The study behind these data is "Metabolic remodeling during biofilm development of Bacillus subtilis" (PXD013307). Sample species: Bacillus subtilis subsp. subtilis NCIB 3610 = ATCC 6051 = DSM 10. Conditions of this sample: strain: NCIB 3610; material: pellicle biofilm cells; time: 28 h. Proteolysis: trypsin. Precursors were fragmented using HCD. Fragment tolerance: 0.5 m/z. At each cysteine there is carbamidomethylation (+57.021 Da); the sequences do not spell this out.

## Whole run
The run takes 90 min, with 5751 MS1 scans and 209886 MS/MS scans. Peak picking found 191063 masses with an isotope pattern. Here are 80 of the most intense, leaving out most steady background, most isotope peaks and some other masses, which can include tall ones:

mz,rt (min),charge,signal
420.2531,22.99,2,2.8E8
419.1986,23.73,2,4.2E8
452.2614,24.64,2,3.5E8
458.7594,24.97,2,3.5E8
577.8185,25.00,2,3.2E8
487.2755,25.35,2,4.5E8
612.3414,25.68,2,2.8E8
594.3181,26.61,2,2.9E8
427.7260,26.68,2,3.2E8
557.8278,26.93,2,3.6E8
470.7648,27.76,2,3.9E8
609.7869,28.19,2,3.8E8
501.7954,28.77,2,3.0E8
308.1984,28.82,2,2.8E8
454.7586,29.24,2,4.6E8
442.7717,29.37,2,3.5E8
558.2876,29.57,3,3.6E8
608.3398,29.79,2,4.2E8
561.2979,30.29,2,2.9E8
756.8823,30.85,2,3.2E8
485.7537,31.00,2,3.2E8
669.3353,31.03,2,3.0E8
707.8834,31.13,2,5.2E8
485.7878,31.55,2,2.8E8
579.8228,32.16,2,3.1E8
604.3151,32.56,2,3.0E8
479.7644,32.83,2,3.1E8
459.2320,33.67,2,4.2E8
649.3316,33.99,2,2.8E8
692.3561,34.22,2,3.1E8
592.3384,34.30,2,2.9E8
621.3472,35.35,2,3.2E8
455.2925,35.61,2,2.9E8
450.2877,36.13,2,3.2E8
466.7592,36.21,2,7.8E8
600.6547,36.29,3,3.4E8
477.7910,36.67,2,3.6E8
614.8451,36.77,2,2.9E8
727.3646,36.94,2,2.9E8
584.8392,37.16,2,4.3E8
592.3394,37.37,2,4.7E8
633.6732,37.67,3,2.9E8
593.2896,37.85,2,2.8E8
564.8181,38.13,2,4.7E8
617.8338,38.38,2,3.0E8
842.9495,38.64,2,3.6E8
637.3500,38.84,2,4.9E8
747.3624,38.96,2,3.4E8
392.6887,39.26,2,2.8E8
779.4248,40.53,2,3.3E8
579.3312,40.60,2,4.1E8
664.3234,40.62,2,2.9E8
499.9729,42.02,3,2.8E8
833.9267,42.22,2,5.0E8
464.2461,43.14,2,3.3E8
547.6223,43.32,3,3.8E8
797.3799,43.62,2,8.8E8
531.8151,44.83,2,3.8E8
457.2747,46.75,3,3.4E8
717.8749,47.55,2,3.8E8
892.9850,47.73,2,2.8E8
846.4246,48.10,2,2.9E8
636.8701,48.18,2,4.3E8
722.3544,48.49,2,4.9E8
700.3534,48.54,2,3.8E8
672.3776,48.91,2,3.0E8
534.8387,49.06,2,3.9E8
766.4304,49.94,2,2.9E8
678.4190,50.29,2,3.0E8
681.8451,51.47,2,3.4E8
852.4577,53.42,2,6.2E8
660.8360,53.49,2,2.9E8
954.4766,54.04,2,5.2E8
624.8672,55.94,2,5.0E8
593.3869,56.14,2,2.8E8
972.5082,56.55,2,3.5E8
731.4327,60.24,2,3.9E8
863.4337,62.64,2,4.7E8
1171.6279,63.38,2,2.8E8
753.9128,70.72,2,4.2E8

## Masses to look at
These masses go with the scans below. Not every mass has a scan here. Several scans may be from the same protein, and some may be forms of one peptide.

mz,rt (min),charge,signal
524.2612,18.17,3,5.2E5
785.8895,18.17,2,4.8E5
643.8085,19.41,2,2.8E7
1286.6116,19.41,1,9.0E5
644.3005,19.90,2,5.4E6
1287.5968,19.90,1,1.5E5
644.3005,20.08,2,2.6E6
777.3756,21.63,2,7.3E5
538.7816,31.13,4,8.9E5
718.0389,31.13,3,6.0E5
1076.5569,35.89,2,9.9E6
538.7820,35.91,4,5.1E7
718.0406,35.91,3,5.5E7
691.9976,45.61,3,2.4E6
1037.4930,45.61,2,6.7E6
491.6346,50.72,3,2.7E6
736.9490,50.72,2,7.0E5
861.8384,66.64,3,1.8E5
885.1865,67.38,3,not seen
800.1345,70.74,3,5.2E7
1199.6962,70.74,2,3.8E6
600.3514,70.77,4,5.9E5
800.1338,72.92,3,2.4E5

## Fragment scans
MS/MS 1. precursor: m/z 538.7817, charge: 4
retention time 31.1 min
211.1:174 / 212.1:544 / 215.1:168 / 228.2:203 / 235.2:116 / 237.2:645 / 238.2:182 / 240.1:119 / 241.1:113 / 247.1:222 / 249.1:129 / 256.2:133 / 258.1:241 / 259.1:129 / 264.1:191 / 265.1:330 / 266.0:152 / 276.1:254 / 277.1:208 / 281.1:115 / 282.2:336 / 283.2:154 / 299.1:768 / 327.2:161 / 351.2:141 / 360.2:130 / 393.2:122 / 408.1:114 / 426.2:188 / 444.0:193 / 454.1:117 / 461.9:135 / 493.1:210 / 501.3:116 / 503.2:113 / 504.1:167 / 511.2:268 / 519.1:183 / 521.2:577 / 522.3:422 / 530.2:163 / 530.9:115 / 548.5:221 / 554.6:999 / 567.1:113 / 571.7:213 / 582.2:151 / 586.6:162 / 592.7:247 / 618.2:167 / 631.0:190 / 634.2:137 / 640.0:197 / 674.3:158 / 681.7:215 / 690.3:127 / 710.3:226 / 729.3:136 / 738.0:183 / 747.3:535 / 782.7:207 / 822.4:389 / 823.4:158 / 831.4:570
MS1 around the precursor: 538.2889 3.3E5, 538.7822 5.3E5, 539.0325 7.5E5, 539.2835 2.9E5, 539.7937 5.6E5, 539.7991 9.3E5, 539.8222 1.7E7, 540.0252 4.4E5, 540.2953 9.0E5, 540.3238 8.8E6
Best hit: YTINPAITHGLSHEVGSVEK - near certain
Peak annotations: 237.2 a_2; 265.1 b_2; 276.1 y_2; 501.3 y_5-H2O; 519.1 y_5; 554.6 y_16+++; 618.2 y_6; 640.0 y_12++; 690.3 y_13++; 747.3 y_7; 782.7 y_15++; 831.4 y_16++

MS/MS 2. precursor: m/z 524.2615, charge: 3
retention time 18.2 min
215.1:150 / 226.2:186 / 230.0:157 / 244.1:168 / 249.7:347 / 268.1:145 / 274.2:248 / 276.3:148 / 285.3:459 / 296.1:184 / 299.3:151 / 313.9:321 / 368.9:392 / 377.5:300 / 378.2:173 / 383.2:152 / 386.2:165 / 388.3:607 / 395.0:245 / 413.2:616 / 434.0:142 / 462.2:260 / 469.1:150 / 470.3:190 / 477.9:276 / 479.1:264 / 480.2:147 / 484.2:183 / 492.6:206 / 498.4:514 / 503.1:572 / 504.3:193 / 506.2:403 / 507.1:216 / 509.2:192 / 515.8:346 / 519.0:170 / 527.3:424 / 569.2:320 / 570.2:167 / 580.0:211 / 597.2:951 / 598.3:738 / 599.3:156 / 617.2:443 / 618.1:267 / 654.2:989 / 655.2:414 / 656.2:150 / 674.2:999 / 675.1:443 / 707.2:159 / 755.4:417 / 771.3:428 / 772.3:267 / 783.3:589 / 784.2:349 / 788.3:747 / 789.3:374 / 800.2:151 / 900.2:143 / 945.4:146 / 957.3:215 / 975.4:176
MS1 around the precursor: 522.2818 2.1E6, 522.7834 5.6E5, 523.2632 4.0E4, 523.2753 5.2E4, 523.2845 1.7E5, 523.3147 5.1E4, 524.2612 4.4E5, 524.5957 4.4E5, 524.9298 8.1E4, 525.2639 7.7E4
Best hit: QRGALAGENGNDNVR - near certain
Peak annotations: 268.1 b_2-NH3; 274.2 y_2; 299.3 b_6++; 383.2 b_8-H2O++; 388.3 y_3; 413.2 b_4; 477.9 b_10++; 503.1 y_4; 504.3 y_4 M+1; 509.2 b_5-NH3; 580.0 y_11++; 597.2 b_6; 617.2 y_5; 654.2 b_7; 655.2 b_7 M+1; 674.2 y_6; 675.1 y_6 M+1; 783.3 b_8; 784.2 b_8 M+1; 788.3 y_7; 789.3 y_7 M+1; 957.3 y_9-NH3

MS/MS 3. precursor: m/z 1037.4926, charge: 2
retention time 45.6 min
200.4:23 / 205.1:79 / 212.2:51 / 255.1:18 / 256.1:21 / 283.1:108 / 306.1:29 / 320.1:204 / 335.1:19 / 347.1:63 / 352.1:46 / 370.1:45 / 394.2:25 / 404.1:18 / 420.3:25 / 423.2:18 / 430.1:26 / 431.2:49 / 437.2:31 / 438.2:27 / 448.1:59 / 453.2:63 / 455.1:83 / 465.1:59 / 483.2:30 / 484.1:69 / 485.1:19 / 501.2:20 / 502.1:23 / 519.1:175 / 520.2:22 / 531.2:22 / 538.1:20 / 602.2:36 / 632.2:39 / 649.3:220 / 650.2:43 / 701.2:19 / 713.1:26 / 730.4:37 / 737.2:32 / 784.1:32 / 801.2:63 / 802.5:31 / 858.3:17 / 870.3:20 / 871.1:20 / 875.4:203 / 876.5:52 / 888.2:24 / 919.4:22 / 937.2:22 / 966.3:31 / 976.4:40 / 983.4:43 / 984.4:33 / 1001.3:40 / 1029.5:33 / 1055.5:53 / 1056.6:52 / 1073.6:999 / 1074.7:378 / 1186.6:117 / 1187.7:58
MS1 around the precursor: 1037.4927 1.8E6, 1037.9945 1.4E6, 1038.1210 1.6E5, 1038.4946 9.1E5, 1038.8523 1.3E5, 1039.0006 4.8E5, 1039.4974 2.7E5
Best hit: AQM(ox)GDPNASIPTPEPVFMR - near certain
Peak annotations: 306.1 y_2; 347.1 b_3; 404.1 b_4; 453.2 y_3; 501.2 b_5-H2O; 502.1 b_5-NH3; 519.1 b_5; 520.2 b_5 M+1; 649.3 y_5; 650.2 y_5 M+1; 713.1 b_7-NH3; 801.2 b_8; 858.3 y_7-NH3; 870.3 b_9-H2O; 875.4 y_7; 876.5 y_7 M+1; 888.2 b_9; 976.4 y_8; 983.4 b_10-H2O; 1055.5 y_9-H2O; 1073.6 y_9; 1074.7 y_9 M+1; 1186.6 y_10; 1187.7 y_10 M+1

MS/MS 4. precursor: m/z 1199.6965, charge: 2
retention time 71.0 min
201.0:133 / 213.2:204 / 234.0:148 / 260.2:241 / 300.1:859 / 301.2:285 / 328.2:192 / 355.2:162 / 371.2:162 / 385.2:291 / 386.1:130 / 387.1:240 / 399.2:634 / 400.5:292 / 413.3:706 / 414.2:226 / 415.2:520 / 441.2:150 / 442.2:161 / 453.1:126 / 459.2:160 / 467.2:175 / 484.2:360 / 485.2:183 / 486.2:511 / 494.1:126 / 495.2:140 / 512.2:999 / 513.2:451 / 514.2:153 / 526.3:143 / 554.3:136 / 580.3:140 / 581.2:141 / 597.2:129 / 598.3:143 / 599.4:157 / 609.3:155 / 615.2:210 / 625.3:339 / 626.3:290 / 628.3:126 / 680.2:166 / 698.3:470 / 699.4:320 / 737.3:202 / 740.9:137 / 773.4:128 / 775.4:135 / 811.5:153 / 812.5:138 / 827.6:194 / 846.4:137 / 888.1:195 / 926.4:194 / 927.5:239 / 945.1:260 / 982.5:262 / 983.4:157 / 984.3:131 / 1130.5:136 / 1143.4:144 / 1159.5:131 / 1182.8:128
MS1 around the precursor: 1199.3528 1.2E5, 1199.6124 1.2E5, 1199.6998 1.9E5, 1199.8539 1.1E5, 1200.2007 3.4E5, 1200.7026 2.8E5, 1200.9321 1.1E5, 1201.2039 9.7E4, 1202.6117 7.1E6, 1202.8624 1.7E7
Best hit: LADLVLWDPVFFGVKPELVLK - near certain
Peak annotations: 260.2 y_2; 300.1 b_3; 385.2 a_4; 413.3 b_4; 414.2 b_4 M+1; 484.2 a_5; 512.2 b_5; 513.2 b_5 M+1; 625.3 b_6; 698.3 y_6; 811.5 b_7; 926.4 b_8; 982.5 y_9; 983.4 y_9 M+1

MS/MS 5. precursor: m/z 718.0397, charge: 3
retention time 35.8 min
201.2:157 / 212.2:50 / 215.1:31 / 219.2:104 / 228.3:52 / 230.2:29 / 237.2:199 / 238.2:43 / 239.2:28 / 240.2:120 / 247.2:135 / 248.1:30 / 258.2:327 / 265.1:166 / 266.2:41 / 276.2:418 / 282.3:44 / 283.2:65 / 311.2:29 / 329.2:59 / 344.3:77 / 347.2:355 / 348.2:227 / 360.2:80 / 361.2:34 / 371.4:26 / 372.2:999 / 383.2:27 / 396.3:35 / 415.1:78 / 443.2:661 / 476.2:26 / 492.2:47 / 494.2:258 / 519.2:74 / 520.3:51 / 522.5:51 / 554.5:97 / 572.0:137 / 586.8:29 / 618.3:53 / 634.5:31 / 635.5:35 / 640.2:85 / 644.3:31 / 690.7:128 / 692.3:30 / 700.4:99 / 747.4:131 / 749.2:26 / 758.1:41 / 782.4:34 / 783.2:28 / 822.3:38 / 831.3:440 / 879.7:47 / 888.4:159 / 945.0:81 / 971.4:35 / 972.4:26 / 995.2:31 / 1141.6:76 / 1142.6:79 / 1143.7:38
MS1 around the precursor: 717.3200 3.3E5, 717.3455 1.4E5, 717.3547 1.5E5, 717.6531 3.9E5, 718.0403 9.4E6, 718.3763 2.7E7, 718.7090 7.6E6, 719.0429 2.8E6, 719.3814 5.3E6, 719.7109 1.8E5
Same neutral mass as scan 1, in a different charge state, but 5 min later. Recurring here: scan 1's y_5, y_6, y_7, y_12++, y_13++, y_15++, y_16++ and y_16+++.
Best hit: YTINPAITHGLSHEVGSVEK - near certain
Peak annotations: 237.2 a_2; 247.2 b_2-H2O; 258.2 y_2-H2O; 265.1 b_2; 276.2 y_2; 360.2 b_3-H2O; 443.2 y_8++; 492.2 b_4; 519.2 y_5; 554.5 y_16+++; 618.3 y_6; 640.2 y_12++; 690.7 y_13++; 747.4 y_7; 782.4 y_15++; 831.3 y_16++; 888.4 y_17++; 971.4 y_9; 972.4 y_9 M+1; 1141.6 y_11

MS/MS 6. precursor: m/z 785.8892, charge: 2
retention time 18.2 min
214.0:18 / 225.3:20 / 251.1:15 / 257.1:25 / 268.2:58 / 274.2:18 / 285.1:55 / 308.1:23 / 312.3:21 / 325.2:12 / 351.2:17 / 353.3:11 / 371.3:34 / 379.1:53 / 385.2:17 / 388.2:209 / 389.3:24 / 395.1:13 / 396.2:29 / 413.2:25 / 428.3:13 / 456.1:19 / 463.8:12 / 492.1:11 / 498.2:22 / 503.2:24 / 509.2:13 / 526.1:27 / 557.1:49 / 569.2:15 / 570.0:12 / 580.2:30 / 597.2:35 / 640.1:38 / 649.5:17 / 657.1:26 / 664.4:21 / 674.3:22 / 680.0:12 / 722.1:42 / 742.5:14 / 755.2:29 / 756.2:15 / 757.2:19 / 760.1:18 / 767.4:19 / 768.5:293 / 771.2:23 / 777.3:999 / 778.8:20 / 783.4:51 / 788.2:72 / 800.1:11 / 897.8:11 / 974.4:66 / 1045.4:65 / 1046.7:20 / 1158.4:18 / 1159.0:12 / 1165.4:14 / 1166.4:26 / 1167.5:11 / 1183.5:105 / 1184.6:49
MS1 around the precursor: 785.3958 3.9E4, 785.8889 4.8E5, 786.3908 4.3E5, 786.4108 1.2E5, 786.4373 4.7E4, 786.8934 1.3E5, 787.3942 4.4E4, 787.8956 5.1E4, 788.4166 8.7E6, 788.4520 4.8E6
Same neutral mass as scan 2, in a different charge state and at about the same time. Recurring here: scan 2's b_4, b_6, b_8, y_2, y_3, y_4 and y_6.
Best hit: QRGALAGENGNDNVR - near certain
Peak annotations: 268.2 b_2-NH3; 274.2 y_2; 285.1 b_2; 388.2 y_3; 389.3 y_3 M+1; 396.2 b_4-NH3; 413.2 b_4; 498.2 a_5; 503.2 y_4; 597.2 b_6; 674.3 y_6; 777.3 precursor-H2O++; 783.4 b_8; 974.4 y_9; 1045.4 y_10; 1166.4 b_12-NH3; 1167.5 b_12-NH3 M+1; 1183.5 b_12; 1184.6 b_12 M+1

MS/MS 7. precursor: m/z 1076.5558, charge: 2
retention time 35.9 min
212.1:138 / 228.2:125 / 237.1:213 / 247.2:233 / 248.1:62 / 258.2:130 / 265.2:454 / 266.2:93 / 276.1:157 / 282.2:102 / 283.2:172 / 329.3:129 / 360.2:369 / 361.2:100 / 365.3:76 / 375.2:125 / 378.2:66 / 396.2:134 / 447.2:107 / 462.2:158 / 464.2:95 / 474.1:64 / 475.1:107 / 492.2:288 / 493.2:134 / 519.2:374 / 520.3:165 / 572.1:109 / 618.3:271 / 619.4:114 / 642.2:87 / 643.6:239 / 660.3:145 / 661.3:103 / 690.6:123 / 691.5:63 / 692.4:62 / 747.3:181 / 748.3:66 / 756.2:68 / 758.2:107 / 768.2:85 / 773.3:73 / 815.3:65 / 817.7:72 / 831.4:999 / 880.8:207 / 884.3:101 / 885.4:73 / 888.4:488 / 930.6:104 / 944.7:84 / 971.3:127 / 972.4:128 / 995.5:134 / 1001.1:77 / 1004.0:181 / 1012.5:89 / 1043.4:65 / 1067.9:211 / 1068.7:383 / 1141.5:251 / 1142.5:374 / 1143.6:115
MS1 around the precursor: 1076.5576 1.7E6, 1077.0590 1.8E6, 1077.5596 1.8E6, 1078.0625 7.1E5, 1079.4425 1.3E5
Same neutral mass as scan 5, in a different charge state and at about the same time. Shared peaks include that scan's y_5, y_6, y_7, y_9, y_11, y_13++, y_16++ and y_17++.
Best hit: YTINPAITHGLSHEVGSVEK - near certain
Peak annotations: 237.1 a_2; 265.2 b_2; 276.1 y_2; 360.2 b_3-H2O; 361.2 b_3-H2O M+1; 375.2 y_3; 378.2 b_3; 462.2 y_4; 464.2 a_4; 474.1 b_4-H2O; 492.2 b_4; 519.2 y_5; 520.3 y_5 M+1; 618.3 y_6; 619.4 y_6 M+1; 642.2 b_6-H2O; 660.3 b_6; 690.6 y_13++; 747.3 y_7; 748.3 y_7 M+1; 756.2 b_7-NH3; 773.3 b_7; 831.4 y_16++; 884.3 y_8; 885.4 y_8 M+1; 888.4 y_17++; 944.7 y_18++; 971.3 y_9; 1141.5 y_11

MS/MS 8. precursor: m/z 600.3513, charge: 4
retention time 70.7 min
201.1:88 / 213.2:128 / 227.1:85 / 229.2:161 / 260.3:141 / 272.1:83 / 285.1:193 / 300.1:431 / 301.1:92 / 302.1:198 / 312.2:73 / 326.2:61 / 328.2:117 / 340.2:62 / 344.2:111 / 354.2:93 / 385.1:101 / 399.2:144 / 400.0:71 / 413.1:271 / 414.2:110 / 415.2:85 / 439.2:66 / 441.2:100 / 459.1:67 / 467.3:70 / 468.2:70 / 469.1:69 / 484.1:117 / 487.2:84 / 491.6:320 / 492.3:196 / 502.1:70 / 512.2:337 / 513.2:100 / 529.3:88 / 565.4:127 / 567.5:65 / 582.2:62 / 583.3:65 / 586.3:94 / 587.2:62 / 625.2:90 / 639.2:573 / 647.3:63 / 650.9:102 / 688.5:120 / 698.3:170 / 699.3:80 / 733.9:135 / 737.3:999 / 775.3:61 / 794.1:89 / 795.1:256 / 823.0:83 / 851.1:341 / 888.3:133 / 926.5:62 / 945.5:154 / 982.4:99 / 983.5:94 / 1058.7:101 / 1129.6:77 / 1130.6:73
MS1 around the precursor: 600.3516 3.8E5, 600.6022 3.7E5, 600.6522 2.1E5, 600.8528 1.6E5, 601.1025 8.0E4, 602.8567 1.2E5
The same neutral mass as scan 4, in a different charge state and at about the same time. Recurring here: that scan's b_3, b_4, b_5, b_6, b_8 and y_6.
Best hit: LADLVLWDPVFFGVKPELVLK - near certain
Peak annotations: 272.1 a_3; 300.1 b_3; 385.1 a_4; 413.1 b_4; 491.6 y_13+++ or y_9++; 512.2 b_5; 513.2 b_5 M+1; 565.4 y_10++; 583.3 y_5-H2O; 625.2 b_6; 639.2 y_11++; 688.5 y_12++; 698.3 y_6; 699.3 y_6 M+1; 737.3 b_13++ or y_13++; 851.1 b_15++; 926.5 b_8; 1129.6 y_10

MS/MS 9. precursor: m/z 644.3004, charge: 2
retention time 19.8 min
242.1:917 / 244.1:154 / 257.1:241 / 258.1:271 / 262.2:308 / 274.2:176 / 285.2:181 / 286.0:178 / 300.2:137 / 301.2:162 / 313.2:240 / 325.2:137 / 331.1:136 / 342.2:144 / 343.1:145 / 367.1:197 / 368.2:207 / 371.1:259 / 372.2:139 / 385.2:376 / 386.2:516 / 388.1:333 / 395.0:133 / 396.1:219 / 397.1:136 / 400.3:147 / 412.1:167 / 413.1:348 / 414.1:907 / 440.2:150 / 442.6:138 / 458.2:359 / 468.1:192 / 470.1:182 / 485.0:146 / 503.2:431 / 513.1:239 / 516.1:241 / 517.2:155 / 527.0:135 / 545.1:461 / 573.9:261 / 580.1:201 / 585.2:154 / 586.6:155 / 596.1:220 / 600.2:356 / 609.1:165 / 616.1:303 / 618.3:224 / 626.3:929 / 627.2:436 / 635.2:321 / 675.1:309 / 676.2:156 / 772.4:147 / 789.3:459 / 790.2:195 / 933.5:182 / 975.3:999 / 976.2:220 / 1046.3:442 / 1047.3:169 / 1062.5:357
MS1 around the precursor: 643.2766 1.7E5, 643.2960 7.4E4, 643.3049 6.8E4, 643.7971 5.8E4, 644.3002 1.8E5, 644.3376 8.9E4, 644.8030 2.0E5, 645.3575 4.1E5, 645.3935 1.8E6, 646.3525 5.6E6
Compared with scan 2, the neutral mass is about 283.18 Da lighter. The peaks in common include that scan's y_2, y_3 and y_4.
Best hit: GALAGENGN(deam)DNVR - very likely
Peak annotations: 242.1 b_3; 274.2 y_2; 285.2 a_4; 313.2 b_4; 371.1 y_3-NH3; 388.1 y_3; 503.2 y_4; 585.2 a_7; 596.1 b_7-NH3; 618.3 y_5; 635.2 precursor-H2O++; 675.1 y_6; 676.2 y_6 M+1; 789.3 y_7; 790.2 y_7 M+1; 975.3 y_9; 976.2 y_9 M+1; 1046.3 y_10; 1047.3 y_10 M+1

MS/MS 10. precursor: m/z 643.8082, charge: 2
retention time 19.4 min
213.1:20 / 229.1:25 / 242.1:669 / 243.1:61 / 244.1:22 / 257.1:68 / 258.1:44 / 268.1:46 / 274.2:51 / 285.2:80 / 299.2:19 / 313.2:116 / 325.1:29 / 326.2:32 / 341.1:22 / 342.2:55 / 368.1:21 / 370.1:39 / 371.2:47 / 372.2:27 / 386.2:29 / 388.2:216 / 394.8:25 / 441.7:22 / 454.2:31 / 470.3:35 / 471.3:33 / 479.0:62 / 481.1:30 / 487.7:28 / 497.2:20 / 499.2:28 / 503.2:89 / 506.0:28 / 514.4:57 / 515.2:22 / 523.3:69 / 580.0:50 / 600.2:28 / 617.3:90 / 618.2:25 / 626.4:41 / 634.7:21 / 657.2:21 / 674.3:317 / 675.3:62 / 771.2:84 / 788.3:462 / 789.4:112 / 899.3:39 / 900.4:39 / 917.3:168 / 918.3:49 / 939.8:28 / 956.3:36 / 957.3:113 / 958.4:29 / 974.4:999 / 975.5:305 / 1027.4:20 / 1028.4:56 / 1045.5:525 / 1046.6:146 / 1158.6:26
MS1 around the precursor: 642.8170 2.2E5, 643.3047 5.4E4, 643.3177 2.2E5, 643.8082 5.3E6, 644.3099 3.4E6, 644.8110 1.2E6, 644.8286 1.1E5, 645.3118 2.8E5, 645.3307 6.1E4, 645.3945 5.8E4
Against scan 9, this peptide measures about 0.98 Da lighter. The peaks in common include that scan's b_3, b_4, y_2, y_3 and y_4.
Best hit: GALAGENGNDNVR - near certain
Peak annotations: 242.1 b_3; 257.1 y_2-NH3; 274.2 y_2; 285.2 a_4; 313.2 b_4; 342.2 a_5; 370.1 b_5; 371.2 y_3-NH3; 388.2 y_3; 481.1 b_6-H2O; 487.7 y_9++; 499.2 b_6; 503.2 y_4; 523.3 y_10++; 600.2 y_5-NH3; 617.3 y_5; 618.2 y_5 M+1; 657.2 y_6-NH3; 674.3 y_6; 675.3 y_6 M+1; 771.2 y_7-NH3; 788.3 y_7; 789.4 y_7 M+1; 900.4 y_8-NH3; 917.3 y_8; 918.3 y_8 M+1; 956.3 y_9-H2O; 957.3 y_9-NH3; 958.4 y_9-NH3 M+1; 974.4 y_9; 975.5 y_9 M+1; 1027.4 y_10-H2O; 1028.4 y_10-NH3; 1045.5 y_10; 1046.6 y_10 M+1; 1158.6 y_11

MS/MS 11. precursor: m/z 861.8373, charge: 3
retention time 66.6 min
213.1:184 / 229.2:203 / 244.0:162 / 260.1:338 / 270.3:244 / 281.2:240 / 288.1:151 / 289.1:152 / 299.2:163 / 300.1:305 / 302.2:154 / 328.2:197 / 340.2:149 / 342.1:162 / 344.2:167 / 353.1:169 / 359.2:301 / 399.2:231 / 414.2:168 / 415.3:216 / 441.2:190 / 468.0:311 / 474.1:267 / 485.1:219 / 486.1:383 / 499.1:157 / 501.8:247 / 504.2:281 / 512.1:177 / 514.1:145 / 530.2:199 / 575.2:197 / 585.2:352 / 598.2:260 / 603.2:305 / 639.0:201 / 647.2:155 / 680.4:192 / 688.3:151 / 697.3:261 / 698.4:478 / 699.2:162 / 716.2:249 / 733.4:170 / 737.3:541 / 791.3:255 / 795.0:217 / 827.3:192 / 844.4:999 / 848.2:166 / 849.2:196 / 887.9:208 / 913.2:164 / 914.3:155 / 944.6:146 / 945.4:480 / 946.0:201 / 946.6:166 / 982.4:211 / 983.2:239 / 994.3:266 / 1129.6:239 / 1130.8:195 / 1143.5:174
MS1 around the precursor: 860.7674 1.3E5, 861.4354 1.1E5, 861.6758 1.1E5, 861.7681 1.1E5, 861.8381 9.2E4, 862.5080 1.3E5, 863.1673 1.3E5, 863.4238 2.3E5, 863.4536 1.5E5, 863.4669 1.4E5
Against scan 4, this peptide measures about 185.11 Da heavier. Recurring here: scan 4's y_2, y_6 and y_9. Moved by the same mass: that scan's b_3 to 485.1 (b_5 here), b_4 to 598.2 (b_6 here), b_5 to 697.3 (b_7 here).
Best hit: GKLADLVLWDPVFFGVKPELVLK - near certain
Peak annotations: 260.1 y_2; 281.2 b_3-H2O; 299.2 b_3; 300.1 b_6++; 342.1 y_3-NH3 or a_4; 359.2 y_3; 485.1 b_5; 598.2 b_6; 639.0 y_11++; 680.4 y_6-H2O or b_7-NH3; 688.3 y_12++; 697.3 b_7; 698.4 y_6; 699.2 y_6 M+1; 737.3 y_13++; 887.9 y_15++; 982.4 y_9; 1129.6 y_10; 1130.8 y_10 M+1

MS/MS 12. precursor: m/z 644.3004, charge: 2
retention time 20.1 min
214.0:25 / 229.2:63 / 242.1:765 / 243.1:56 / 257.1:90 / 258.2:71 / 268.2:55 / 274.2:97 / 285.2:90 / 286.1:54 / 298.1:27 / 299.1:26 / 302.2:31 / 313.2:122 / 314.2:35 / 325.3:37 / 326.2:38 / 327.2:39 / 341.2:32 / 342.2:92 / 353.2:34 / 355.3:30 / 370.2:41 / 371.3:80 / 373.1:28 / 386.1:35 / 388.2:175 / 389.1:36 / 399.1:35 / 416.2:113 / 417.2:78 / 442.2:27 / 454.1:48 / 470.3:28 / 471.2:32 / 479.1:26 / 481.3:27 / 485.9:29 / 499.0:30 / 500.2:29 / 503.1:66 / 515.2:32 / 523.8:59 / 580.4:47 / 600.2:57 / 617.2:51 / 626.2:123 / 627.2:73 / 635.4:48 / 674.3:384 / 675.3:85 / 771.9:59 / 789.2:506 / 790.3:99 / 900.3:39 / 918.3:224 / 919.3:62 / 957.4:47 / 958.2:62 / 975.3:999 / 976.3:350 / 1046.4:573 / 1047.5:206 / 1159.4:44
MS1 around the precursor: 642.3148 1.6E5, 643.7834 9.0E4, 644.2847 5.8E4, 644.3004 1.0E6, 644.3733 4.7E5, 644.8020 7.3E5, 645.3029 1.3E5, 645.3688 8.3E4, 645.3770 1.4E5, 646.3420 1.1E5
The same precursor as scan 9 and at about the same time. A modification may sit on another residue here, which would move the fragments between the two sites. Shared peaks include that scan's b_3, b_4, y_2, y_3, y_4, y_7, y_9 and y_10.
Best hit: GALAGEN(deam)GNDNVR - near certain
Peak annotations: 214.0 a_3; 242.1 b_3; 257.1 y_2-NH3; 274.2 y_2; 285.2 a_4; 313.2 b_4; 342.2 a_5; 388.2 y_3; 389.1 y_3 M+1; 471.2 a_6; 481.3 b_6-H2O; 503.1 y_4; 523.8 y_10++; 580.4 y_11++; 600.2 y_5-NH3; 617.2 y_5; 635.4 precursor-H2O++; 674.3 y_6; 675.3 y_6 M+1; 789.2 y_7; 790.3 y_7 M+1; 918.3 y_8; 919.3 y_8 M+1; 957.4 y_9-H2O; 975.3 y_9; 976.3 y_9 M+1; 1046.4 y_10; 1047.5 y_10 M+1; 1159.4 y_11

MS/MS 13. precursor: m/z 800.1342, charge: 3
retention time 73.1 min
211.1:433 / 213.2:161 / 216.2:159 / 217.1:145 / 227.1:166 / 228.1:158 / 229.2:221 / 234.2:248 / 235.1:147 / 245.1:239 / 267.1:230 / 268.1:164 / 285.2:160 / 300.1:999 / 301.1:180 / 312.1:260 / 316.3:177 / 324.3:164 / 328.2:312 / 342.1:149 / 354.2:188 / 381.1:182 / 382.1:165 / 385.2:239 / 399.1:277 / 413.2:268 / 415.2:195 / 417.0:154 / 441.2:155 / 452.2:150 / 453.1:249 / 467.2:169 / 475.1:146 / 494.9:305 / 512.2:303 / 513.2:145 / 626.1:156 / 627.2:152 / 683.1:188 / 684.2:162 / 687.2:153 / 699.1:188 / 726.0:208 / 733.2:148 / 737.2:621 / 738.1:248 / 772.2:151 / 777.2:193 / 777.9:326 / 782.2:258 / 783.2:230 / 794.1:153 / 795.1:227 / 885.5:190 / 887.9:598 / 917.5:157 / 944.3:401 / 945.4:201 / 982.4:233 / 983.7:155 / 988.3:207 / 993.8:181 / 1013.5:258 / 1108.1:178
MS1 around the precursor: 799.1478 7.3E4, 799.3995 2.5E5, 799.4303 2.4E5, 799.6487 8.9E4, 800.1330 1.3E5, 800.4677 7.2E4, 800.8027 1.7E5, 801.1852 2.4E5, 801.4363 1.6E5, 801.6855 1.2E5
Same neutral mass as scan 4, in a different charge state, but 2 min later. Recurring here: that scan's b_3, b_4, b_5 and y_9.
Best hit: LADLVLWDPVFFGVKPELVLK - very likely
Peak annotations: 300.1 b_3; 413.2 b_4; 512.2 b_5; 737.2 y_13++; 777.9 b_14-H2O++; 887.9 y_15++; 944.3 y_16++; 982.4 y_9; 993.8 y_17++

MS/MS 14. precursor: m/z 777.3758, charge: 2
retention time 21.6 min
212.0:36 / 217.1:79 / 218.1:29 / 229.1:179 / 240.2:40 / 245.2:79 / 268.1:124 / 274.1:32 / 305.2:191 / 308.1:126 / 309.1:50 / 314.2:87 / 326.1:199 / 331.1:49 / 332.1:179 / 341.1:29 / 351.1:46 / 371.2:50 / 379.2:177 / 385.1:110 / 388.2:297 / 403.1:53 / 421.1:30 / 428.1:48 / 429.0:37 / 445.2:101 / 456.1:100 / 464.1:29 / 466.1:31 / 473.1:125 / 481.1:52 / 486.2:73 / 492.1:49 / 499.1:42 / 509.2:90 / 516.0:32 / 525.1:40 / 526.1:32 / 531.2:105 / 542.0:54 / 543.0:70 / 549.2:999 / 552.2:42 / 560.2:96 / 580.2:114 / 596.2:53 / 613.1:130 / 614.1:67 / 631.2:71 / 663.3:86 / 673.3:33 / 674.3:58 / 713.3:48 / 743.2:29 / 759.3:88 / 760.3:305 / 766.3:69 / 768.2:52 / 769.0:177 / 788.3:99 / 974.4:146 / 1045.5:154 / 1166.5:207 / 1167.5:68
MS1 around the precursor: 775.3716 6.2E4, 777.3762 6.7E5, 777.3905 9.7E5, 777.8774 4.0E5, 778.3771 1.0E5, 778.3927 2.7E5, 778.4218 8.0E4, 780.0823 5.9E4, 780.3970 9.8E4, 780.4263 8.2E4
Compared with scan 2, the neutral mass is about 17.03 Da lighter. The peaks in common include that scan's y_2, y_3, y_6 and y_7. Shifted by that mass: that scan's b_8 to 766.3.
Best hit: (pyro)-QRGALAGENGNDNVR - near certain
Peak annotations: 240.2 a_2; 268.1 b_2; 274.1 y_2; 308.1 b_3-NH3; 371.2 y_3-NH3; 379.2 b_4-NH3; 388.2 y_3; 486.2 y_4-NH3; 492.1 b_5-NH3; 509.2 b_5; 580.2 b_6 or y_11++; 674.3 y_6; 766.3 b_8; 788.3 y_7; 974.4 y_9; 1045.5 y_10; 1166.5 b_12; 1167.5 b_12 M+1

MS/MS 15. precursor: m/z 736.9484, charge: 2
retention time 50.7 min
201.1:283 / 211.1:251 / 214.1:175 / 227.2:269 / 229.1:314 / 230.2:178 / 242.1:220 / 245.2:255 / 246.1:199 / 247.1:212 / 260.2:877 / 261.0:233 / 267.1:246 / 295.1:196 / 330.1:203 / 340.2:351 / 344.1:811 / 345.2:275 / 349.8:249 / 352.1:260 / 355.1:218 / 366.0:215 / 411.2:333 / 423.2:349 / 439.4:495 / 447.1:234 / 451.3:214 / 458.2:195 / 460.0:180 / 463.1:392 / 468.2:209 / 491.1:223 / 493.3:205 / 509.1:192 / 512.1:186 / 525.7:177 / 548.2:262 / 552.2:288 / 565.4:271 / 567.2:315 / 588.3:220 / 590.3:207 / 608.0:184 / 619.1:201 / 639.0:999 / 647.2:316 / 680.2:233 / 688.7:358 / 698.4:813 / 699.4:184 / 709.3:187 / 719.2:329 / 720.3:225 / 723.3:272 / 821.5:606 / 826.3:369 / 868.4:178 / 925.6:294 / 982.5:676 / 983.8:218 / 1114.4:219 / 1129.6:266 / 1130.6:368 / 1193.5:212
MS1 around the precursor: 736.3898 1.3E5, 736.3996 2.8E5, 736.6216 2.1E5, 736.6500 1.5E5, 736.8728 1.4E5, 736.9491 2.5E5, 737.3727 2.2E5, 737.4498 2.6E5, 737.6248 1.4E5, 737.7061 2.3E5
Compared with scan 8, the neutral mass is about 925.49 Da lighter. The peaks in common include that scan's y_6, y_10, y_10++, y_11++ and y_12++.
Best hit: PVFFGVKPELVLK - near certain
Peak annotations: 242.1 y_2-H2O; 260.2 y_2; 344.1 b_3; 349.8 y_6++; 463.1 y_8++ or a_4; 491.1 b_4; 548.2 b_5; 565.4 y_10++; 639.0 y_11++; 647.2 b_6; 688.7 y_12++; 698.4 y_6; 699.4 y_6 M+1; 826.3 y_7; 925.6 y_8; 982.5 y_9; 1114.4 b_10; 1129.6 y_10

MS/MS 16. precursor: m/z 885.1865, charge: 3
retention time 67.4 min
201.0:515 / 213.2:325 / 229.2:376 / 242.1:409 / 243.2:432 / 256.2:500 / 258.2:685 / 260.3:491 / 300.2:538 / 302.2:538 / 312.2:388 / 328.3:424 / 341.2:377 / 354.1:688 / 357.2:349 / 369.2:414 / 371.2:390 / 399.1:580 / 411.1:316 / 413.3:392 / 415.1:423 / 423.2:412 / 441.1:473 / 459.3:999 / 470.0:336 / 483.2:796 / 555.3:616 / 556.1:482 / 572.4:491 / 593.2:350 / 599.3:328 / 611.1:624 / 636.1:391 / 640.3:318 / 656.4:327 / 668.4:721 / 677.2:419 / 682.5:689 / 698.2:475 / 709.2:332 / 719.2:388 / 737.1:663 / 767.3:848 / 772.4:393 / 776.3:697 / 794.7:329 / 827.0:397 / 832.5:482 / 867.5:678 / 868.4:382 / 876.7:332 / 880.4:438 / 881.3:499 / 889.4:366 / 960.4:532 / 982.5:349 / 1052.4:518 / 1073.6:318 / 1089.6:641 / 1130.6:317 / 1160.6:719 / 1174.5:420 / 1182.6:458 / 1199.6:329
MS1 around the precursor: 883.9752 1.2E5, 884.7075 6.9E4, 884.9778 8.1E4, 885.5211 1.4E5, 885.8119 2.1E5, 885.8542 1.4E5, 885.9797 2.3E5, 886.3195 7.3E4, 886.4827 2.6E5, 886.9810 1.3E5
Relative to scan 11, the neutral mass is about 70.05 Da heavier. Shared peaks include scan 11's y_2, y_6, y_9 and y_13++. Moved by the same mass: scan 11's b_3 to 369.2, b_5 to 555.3, b_6 to 668.4, b_7 to 767.3.
Best hit: GK(but)LADLVLWDPVFFGVKPELVLK - very likely
Peak annotations: 256.2 b_2; 260.3 y_2; 341.2 a_3 or y_3-H2O; 369.2 b_3; 555.3 b_5; 668.4 b_6; 698.2 y_6; 737.1 y_13++; 767.3 b_7; 794.7 y_14++; 880.4 b_8; 982.5 y_9; 1199.6 y_21++

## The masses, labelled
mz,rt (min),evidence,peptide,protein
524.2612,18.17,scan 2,QRGALAGENGNDNVR,ureC
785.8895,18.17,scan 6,QRGALAGENGNDNVR,ureC
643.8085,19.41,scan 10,GALAGENGNDNVR,ureC
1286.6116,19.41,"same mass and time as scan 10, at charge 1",GALAGENGNDNVR,ureC
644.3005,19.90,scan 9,GALAGENGN(deam)DNVR,ureC
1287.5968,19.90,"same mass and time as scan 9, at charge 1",GALAGENGN(deam)DNVR,ureC
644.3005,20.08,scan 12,GALAGEN(deam)GNDNVR,ureC
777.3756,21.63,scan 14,(pyro)-QRGALAGENGNDNVR,ureC
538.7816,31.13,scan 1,YTINPAITHGLSHEVGSVEK,ureC
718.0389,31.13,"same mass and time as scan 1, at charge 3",YTINPAITHGLSHEVGSVEK,ureC
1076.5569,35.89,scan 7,YTINPAITHGLSHEVGSVEK,ureC
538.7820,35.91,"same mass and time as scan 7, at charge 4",YTINPAITHGLSHEVGSVEK,ureC
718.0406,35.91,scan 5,YTINPAITHGLSHEVGSVEK,ureC
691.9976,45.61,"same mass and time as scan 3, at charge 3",AQM(ox)GDPNASIPTPEPVFMR,ureC
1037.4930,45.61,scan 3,AQM(ox)GDPNASIPTPEPVFMR,ureC
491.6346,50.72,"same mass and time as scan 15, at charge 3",PVFFGVKPELVLK,ureC
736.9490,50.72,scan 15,PVFFGVKPELVLK,ureC
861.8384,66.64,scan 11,GKLADLVLWDPVFFGVKPELVLK,ureC
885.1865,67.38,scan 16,GK(but)LADLVLWDPVFFGVKPELVLK,ureC
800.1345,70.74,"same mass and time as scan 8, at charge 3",LADLVLWDPVFFGVKPELVLK,ureC
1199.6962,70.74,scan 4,LADLVLWDPVFFGVKPELVLK,ureC
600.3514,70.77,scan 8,LADLVLWDPVFFGVKPELVLK,ureC
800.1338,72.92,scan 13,LADLVLWDPVFFGVKPELVLK,ureC

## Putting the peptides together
- Scans 1, 2, 3, 4, 5, 6, 7, 8, 9, 10, 11, 12, 13, 14, 15 and 16: 7 peptides of Urease subunit alpha (ureC, P77837). These scans cover residues 387-401, 409-451 and 458-476 of its 569 residues.